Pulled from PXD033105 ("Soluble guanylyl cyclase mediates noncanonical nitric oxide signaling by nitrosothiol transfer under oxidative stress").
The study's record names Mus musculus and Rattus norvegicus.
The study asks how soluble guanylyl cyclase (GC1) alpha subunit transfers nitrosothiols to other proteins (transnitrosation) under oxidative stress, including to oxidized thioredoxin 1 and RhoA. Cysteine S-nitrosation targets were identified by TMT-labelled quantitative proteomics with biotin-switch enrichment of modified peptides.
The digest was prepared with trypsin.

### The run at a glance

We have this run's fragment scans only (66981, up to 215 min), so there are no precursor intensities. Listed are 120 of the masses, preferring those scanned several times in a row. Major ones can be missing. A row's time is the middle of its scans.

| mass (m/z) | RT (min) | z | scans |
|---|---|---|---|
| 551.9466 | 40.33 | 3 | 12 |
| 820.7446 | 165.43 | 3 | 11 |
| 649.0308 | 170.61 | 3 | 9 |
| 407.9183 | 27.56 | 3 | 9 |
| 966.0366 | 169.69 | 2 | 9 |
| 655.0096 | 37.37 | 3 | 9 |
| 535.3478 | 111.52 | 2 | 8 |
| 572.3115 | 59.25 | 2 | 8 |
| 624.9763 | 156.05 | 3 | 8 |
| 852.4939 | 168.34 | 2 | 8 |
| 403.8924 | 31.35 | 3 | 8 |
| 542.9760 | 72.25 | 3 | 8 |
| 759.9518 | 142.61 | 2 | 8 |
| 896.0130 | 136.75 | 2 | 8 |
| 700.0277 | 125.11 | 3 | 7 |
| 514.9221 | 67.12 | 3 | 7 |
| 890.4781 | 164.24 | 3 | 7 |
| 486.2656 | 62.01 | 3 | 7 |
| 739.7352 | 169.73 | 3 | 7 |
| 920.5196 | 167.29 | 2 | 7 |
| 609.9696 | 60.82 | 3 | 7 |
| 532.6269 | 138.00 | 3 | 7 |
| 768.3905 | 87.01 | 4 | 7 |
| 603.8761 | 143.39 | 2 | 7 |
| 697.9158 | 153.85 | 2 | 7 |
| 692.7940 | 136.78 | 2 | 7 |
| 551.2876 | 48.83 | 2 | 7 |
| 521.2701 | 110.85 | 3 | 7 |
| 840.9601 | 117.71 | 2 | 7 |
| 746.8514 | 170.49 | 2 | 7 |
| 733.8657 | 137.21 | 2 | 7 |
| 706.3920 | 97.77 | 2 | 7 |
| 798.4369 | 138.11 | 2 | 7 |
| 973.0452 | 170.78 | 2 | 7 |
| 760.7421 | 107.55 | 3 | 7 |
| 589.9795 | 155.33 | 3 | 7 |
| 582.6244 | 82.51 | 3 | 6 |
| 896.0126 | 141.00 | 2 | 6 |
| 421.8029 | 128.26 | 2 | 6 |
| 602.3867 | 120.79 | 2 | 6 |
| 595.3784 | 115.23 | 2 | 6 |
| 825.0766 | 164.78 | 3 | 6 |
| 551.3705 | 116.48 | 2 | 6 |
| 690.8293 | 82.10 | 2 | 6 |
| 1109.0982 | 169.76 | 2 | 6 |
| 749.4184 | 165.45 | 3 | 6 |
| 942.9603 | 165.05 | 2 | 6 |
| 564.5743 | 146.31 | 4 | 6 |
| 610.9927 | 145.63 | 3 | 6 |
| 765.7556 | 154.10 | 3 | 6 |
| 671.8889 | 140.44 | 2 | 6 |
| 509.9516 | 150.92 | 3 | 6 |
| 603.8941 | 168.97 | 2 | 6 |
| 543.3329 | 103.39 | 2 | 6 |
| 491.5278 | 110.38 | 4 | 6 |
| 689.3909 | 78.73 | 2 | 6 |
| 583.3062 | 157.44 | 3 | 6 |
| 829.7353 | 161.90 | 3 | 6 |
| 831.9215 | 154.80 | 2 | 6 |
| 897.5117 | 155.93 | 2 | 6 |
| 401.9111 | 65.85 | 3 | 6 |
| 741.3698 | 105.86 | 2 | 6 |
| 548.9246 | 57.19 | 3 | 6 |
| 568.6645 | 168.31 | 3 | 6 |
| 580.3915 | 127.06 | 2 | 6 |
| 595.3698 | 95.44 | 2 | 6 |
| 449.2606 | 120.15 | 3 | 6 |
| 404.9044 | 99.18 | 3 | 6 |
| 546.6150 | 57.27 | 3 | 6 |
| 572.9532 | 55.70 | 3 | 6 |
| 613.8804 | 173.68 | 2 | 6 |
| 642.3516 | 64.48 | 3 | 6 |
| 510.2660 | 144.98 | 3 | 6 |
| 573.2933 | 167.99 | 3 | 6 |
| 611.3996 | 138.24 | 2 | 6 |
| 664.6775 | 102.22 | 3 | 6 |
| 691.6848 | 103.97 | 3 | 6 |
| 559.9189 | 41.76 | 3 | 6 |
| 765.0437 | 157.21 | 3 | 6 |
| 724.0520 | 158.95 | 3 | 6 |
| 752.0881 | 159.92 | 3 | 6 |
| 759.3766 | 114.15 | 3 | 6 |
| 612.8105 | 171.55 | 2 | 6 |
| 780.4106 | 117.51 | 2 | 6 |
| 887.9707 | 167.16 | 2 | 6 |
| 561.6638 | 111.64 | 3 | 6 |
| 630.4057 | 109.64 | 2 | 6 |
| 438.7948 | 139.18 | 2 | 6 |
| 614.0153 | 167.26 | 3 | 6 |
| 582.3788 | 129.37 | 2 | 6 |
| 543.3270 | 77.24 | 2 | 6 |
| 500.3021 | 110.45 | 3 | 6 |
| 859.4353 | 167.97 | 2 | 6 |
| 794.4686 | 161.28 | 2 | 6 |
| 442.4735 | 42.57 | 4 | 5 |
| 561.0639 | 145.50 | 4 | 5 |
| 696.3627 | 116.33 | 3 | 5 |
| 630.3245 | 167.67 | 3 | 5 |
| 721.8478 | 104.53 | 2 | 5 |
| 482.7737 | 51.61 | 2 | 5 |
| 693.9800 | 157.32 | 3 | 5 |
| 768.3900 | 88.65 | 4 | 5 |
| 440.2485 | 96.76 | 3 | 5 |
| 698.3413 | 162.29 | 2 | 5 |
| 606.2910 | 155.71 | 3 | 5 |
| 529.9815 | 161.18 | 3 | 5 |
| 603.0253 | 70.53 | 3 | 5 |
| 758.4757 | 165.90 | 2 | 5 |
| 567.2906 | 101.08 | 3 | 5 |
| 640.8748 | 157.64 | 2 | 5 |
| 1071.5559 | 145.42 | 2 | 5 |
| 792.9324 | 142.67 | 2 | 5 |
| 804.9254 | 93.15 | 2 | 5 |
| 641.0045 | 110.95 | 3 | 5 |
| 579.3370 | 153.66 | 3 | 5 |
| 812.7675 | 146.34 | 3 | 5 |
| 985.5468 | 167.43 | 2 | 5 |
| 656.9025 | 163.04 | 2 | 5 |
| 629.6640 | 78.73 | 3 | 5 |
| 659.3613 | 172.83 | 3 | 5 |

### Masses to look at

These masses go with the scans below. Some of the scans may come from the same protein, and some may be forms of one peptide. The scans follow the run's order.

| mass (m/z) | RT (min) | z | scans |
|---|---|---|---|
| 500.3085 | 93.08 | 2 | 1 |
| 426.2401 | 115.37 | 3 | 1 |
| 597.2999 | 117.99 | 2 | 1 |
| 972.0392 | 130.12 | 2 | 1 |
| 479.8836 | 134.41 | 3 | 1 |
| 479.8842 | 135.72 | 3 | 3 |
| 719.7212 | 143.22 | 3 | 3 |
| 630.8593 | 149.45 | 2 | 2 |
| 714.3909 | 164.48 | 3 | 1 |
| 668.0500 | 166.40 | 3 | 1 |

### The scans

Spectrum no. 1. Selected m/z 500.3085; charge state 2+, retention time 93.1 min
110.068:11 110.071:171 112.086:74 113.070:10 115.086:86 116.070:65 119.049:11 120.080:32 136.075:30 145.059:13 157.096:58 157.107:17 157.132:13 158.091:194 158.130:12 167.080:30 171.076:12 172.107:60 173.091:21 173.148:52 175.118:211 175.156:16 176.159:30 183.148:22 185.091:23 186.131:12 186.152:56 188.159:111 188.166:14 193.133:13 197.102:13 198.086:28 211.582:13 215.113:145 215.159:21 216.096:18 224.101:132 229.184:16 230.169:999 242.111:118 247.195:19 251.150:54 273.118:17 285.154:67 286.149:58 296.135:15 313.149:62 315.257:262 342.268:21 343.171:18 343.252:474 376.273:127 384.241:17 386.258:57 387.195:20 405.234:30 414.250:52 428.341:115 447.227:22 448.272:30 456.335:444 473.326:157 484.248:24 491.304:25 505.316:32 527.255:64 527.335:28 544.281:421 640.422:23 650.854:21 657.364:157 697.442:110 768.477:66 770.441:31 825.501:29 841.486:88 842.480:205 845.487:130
Possible sequences: {"(tmt)-LIPSGAGR": 0.95}
Interpreted peaks:
* 112.086 = Imm-R-NH3
* 145.059 = int(SG)
* 157.096 = int(PS-CO)
* 157.107 = y1-H2O
* 158.091 = y1-NH3
* 167.080 = int(PS-H2O)
* 175.118 = y1
* 185.091 = int(PS)
* 198.086 = int(SGA-H2O)
* 215.113 = y2-NH3
* 216.096 = int(SGA)
* 224.101 = int(PSG-H2O)
* 230.169 = whole tag
* 242.111 = int(PSG)
* 273.118 = int(SGAG)
* 286.149 = y3-NH3
* 313.149 = int(PSGA)
* 315.257 = a1
* 343.171 = y4-NH3
* 343.252 = b1
* 428.341 = a2
* 447.227 = y5
* 456.335 = b2
* 491.304 = parent-H2O++
* 527.255 = y6-NH3
* 544.281 = y6
* 640.422 = b4
* 657.364 = y7
* 697.442 = b5
* 768.477 = b6
* 825.501 = b7

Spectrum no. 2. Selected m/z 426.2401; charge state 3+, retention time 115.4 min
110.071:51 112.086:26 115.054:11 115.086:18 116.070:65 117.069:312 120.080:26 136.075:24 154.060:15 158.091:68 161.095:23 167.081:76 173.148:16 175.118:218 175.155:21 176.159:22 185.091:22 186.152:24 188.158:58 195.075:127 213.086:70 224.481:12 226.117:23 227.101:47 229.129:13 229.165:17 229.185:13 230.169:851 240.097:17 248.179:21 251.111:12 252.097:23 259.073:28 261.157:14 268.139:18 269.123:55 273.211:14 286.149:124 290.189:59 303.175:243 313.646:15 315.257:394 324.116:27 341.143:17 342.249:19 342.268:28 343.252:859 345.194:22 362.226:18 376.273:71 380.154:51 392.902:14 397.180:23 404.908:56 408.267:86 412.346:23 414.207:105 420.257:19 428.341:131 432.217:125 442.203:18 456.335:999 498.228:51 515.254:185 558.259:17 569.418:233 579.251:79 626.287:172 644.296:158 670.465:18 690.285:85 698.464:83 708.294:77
Possible sequences: {"(tmt)-LLIEM(ox)EQR": 0.99}
Interpreted peaks:
* 112.086 = Imm-R-NH3
* 158.091 = y1-NH3
* 175.118 = y1
* 230.169 = whole tag
* 286.149 = y2-NH3
* 303.175 = y2
* 315.257 = a1
* 343.252 = b1
* 404.908 = parent-CH4SO+++
* 414.207 = y3-H2O
* 428.341 = a2
* 432.217 = y3
* 456.335 = b2
* 515.254 = y4-CH4SO
* 569.418 = b3
* 579.251 = y4
* 644.296 = y5-CH4SO
* 670.465 = a4
* 690.285 = y5-H2O
* 698.464 = b4
* 708.294 = y5

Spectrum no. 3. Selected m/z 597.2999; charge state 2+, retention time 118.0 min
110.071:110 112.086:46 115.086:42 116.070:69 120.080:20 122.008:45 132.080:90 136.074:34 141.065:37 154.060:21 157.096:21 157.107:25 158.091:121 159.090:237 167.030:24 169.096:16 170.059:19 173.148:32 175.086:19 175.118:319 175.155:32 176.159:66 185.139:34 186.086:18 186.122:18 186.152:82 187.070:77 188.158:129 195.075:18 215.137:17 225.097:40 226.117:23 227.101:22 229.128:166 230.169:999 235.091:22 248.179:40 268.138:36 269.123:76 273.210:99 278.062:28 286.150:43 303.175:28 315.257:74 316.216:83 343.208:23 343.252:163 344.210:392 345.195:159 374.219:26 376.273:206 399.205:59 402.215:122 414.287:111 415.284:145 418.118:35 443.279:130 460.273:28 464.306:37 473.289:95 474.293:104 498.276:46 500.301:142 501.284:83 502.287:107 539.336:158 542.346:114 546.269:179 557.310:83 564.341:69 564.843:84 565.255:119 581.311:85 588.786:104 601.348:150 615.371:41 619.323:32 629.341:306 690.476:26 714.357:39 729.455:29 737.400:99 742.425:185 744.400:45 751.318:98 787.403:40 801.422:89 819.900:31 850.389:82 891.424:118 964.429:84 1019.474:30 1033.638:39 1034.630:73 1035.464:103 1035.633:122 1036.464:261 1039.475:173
Possible sequences: {"(tmt)-NVGELC(mmts)QR": 0.99}
Interpreted peaks:
* 112.086 = Imm-R-NH3
* 157.107 = y1-H2O
* 158.091 = y1-NH3
* 175.118 = y1
* 230.169 = whole tag
* 286.150 = y2-NH3
* 303.175 = y2
* 316.216 = a1
* 344.210 = b1
* 415.284 = a2
* 443.279 = b2
* 500.301 = b3
* 565.255 = y4
* 588.786 = parent-NH3++
* 601.348 = a4
* 629.341 = b4
* 742.425 = b5
* 751.318 = y6
* 850.389 = y7
* 891.424 = b6
* 1019.474 = b7

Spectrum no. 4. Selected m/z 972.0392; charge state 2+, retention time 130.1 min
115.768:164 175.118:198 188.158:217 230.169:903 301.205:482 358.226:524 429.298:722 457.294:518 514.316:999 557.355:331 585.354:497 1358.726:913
Possible sequences: no reliable match

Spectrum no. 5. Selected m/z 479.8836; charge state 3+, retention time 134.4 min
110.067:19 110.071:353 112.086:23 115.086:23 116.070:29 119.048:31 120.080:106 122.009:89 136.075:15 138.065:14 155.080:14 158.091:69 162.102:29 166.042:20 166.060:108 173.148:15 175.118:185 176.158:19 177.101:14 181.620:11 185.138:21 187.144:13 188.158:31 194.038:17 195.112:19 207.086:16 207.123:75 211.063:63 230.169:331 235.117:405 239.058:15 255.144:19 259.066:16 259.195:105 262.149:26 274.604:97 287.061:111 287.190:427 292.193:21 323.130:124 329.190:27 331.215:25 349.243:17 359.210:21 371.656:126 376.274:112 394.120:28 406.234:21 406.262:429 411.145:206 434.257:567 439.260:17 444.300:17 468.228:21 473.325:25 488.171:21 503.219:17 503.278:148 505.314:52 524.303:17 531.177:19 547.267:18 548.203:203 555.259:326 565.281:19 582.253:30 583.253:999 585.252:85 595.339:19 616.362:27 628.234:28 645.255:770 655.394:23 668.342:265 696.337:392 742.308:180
Possible sequences: {"(tmt)-GFC(mmts)LPPHC(mmts)SR": 0.99}
Interpreted peaks:
* 110.071 = Imm-H
* 112.086 = Imm-R-NH3
* 120.080 = Imm-F
* 158.091 = y1-NH3
* 175.118 = y1
* 195.112 = int(PP)
* 207.123 = int(PH-CO)
* 230.169 = whole tag
* 235.117 = int(PH)
* 259.066 = int(HC(mmts)-CO)
* 259.195 = a1
* 262.149 = y2
* 274.604 = y4++
* 287.061 = int(HC(mmts))
* 287.190 = b1
* 323.130 = y5++
* 371.656 = y6++
* 394.120 = y3-NH3
* 406.262 = a2
* 411.145 = y3
* 434.257 = b2
* 531.177 = y4-NH3
* 548.203 = y4
* 555.259 = a3
* 583.253 = b3
* 628.234 = y5-NH3
* 645.255 = y5
* 668.342 = a4
* 696.337 = b4
* 742.308 = y6

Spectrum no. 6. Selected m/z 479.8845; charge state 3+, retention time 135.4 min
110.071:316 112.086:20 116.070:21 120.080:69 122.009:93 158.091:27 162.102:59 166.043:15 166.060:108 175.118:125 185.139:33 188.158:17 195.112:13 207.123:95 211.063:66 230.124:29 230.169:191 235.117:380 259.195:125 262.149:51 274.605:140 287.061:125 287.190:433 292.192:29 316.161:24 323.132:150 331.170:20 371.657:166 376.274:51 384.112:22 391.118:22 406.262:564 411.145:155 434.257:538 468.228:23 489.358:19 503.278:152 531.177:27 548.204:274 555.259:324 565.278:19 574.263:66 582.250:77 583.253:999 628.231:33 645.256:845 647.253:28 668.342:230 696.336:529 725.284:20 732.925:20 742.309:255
Same precursor as scan 5. The peaks in common include scan 5's y2, y3, y4, y4++, y5, y5++, y6 and y6++.
Possible sequences: {"(tmt)-GFC(mmts)LPPHC(mmts)SR": 0.99}
Interpreted peaks:
* 110.071 = Imm-H
* 112.086 = Imm-R-NH3
* 120.080 = Imm-F
* 158.091 = y1-NH3
* 175.118 = y1
* 195.112 = int(PP)
* 207.123 = int(PH-CO)
* 230.169 = whole tag
* 235.117 = int(PH)
* 259.195 = a1
* 262.149 = y2
* 274.605 = y4++
* 287.061 = int(HC(mmts))
* 287.190 = b1
* 323.132 = y5++
* 371.657 = y6++
* 384.112 = int(PHC(mmts))
* 406.262 = a2
* 411.145 = y3
* 434.257 = b2
* 531.177 = y4-NH3
* 548.204 = y4
* 555.259 = a3
* 583.253 = b3
* 628.231 = y5-NH3
* 645.256 = y5
* 668.342 = a4
* 696.336 = b4
* 725.284 = y6-NH3
* 742.309 = y6

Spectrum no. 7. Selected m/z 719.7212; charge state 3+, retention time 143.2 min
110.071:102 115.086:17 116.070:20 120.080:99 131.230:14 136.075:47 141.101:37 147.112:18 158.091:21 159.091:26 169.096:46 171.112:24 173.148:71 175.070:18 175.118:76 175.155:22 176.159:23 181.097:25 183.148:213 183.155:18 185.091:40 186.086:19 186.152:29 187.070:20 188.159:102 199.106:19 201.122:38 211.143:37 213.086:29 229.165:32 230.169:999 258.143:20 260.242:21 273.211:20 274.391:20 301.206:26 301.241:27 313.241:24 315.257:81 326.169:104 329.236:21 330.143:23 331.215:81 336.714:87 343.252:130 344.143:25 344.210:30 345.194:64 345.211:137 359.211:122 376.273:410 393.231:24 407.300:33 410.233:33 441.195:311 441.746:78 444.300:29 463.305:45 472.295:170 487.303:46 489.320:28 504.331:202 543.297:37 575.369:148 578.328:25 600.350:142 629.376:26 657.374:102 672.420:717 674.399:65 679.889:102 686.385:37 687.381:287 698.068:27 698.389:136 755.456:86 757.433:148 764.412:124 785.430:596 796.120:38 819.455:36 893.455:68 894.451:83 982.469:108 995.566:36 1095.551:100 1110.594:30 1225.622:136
Possible sequences: {"(tmt)-LEQGQPIDDLM(ox)PAQK(tmt)": 0.99}
Interpreted peaks:
* 230.169 = whole tag
* 315.257 = a1
* 326.169 = int(PID)
* 336.714 = y4++
* 343.252 = b1
* 344.143 = int(IDD)
* 376.273 = y1
* 410.233 = y5++
* 441.195 = int(PIDD)
* 444.300 = a2
* 472.295 = b2
* 487.303 = y2-NH3
* 504.331 = y2
* 575.369 = y3
* 600.350 = b3
* 629.376 = a4
* 657.374 = b4
* 672.420 = y4
* 698.389 = parent-CH4SO+++
* 755.456 = y5-CH4SO
* 757.433 = a5
* 785.430 = b5
* 819.455 = y5
* 995.566 = b7
* 1110.594 = b8
* 1225.622 = b9

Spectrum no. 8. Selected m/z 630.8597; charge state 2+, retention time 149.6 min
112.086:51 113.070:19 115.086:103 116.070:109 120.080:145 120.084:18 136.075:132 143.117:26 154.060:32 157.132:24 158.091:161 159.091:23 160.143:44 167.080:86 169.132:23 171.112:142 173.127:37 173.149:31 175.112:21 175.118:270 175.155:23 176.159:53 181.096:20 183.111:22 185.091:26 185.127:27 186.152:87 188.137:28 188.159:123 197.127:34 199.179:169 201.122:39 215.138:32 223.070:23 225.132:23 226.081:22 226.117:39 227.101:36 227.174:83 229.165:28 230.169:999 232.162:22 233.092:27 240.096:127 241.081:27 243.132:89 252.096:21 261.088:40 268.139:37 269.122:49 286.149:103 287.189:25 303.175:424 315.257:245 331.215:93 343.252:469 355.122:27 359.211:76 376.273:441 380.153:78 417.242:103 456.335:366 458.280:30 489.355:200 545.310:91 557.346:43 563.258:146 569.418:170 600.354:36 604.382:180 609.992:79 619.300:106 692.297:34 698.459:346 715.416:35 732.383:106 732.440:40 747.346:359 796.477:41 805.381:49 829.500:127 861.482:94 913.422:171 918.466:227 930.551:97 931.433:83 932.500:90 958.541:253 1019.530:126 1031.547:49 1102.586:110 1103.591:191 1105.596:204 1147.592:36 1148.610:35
Compared with scan 2, this peptide measures about 15.99 Da lighter. Recurring here: scan 2's b1, b2, b3, b4, y1 and y2. Moved by the same mass: scan 2's y4 to 563.258, y5 to 692.297.
Possible sequences: {"(tmt)-LLIEMEQR": 0.99}
Interpreted peaks:
* 112.086 = Imm-R-NH3
* 158.091 = y1-NH3
* 175.118 = y1
* 230.169 = whole tag
* 286.149 = y2-NH3
* 303.175 = y2
* 315.257 = a1
* 343.252 = b1
* 456.335 = b2
* 563.258 = y4
* 569.418 = b3
* 692.297 = y5
* 698.459 = b4
* 805.381 = y6
* 829.500 = b5
* 918.466 = y7
* 930.551 = a6
* 958.541 = b6

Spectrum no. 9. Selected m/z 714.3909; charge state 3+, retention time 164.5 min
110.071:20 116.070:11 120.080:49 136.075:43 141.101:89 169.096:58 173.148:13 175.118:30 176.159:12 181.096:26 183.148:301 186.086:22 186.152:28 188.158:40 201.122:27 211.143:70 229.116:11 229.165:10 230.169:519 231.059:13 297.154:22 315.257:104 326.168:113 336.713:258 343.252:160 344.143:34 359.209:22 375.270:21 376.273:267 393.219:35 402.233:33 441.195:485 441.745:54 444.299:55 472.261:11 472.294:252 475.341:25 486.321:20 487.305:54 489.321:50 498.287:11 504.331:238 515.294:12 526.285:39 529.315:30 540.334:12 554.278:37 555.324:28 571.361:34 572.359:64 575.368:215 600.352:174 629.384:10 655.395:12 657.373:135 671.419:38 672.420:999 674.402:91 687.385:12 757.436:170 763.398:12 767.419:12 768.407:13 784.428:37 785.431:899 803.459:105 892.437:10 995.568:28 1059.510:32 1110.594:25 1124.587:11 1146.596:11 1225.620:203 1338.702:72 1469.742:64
Against scan 7, the neutral mass is about 15.99 Da lighter. Shared peaks include that scan's b7, b8, b9, y1, y2, y3, y4 and y4++. Shifted by that mass, divided by the ion's charge: scan 7's y5 to 803.459, y5++ to 402.233.
Possible sequences: {"(tmt)-LEQGQPIDDLMPAQK(tmt)": 0.99}
Interpreted peaks:
* 141.101 = int(PA-CO)
* 169.096 = int(PA)
* 183.148 = int(PI-CO)
* 186.086 = int(QG)
* 201.122 = int(ID-CO)
* 211.143 = int(PI)
* 229.116 = int(ID)
* 230.169 = whole tag
* 231.059 = int(DD)
* 297.154 = int(PAQ)
* 315.257 = a1
* 326.168 = int(PID)
* 336.713 = y4++
* 343.252 = b1
* 344.143 = int(IDD)
* 376.273 = y1
* 402.233 = y5++
* 441.195 = int(PIDD)
* 444.299 = a2
* 472.294 = b2
* 486.321 = y2-H2O
* 487.305 = y2-NH3
* 504.331 = y2
* 554.278 = int(PIDDL)
* 572.359 = a3
* 575.368 = y3
* 600.352 = b3
* 655.395 = y4-NH3
* 657.373 = b4
* 672.420 = y4
* 757.436 = a5
* 767.419 = b5-H2O
* 768.407 = b5-NH3
* 785.431 = b5
* 803.459 = y5
* 995.568 = b7
* 1110.594 = b8
* 1146.596 = y8
* 1225.620 = b9
* 1338.702 = b10
* 1469.742 = b11

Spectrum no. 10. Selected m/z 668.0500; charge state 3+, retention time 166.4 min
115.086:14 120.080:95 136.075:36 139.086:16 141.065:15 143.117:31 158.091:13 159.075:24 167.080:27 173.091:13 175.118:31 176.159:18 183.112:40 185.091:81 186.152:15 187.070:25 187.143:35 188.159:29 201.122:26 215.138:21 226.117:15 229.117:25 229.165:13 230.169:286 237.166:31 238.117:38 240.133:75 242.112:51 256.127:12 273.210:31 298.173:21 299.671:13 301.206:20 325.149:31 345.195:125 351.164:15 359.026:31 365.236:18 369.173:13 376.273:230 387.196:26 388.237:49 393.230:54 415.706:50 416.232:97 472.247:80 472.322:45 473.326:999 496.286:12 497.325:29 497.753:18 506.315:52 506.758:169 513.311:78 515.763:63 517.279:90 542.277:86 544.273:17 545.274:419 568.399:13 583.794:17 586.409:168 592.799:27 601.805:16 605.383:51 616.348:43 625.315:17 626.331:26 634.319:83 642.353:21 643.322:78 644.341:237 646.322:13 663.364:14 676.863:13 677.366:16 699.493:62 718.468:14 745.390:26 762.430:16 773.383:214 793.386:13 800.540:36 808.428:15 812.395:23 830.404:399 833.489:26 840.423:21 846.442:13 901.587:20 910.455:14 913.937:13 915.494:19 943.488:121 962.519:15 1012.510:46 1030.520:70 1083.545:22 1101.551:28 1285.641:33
Possible sequences: {"(tmt)-DAEVEGLSATTLLPK(tmt)": 0.99}
Interpreted peaks:
* 141.065 = int(SA-H2O)
* 159.075 = int(SA)
* 173.091 = int(AT)
* 183.112 = int(LS-H2O)
* 187.070 = int(EG)
* 187.143 = int(TL-CO)
* 201.122 = int(LS)
* 215.138 = int(TL)
* 229.117 = int(EV)
* 230.169 = whole tag
* 237.166 = y2++
* 345.195 = b1
* 376.273 = y1
* 388.237 = a2
* 416.232 = b2
* 473.326 = y2
* 517.279 = a3
* 545.274 = b3
* 568.399 = y3-H2O
* 586.409 = y3
* 616.348 = a4
* 626.331 = b4-H2O
* 644.341 = b4
* 699.493 = y4
* 745.390 = a5
* 773.383 = b5
* 800.540 = y5
* 812.395 = b6-H2O
* 830.404 = b6
* 901.587 = y6
* 915.494 = a7
* 943.488 = b7
* 1012.510 = b8-H2O
* 1030.520 = b8
* 1083.545 = b9-H2O
* 1101.551 = b9
* 1285.641 = b11-H2O

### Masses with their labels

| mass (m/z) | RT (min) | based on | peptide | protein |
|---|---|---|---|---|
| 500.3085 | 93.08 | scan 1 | (tmt)-LIPSGAGR | Rabac1 |
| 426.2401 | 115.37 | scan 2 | (tmt)-LLIEM(ox)EQR | Ckb |
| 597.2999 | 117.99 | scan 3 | (tmt)-NVGELC(mmts)QR | Rabac1 |
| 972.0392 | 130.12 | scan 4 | not assigned | - |
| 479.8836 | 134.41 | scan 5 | (tmt)-GFC(mmts)LPPHC(mmts)SR | Ckb |
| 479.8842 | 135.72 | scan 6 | (tmt)-GFC(mmts)LPPHC(mmts)SR | Ckb |
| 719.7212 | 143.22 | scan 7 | (tmt)-LEQGQPIDDLM(ox)PAQK(tmt) | Ckb |
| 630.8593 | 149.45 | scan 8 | (tmt)-LLIEMEQR | Ckb |
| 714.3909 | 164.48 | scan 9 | (tmt)-LEQGQPIDDLMPAQK(tmt) | Ckb |
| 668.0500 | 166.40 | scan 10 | (tmt)-DAEVEGLSATTLLPK(tmt) | Rabac1 |

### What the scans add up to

- Scans 1, 3 and 10: 3 peptides of Prenylated Rab acceptor protein 1 (Rabac1, O35394, Rattus norvegicus). These scans cover residues 10-32 and 59-66 of its 185 residues.
- Scans 2, 5, 6, 7, 8 and 9: 3 peptides of Creatine kinase B-type (Ckb, P07335, Rattus norvegicus). These scans cover residues 139-148 and 359-381 of its 381 residues.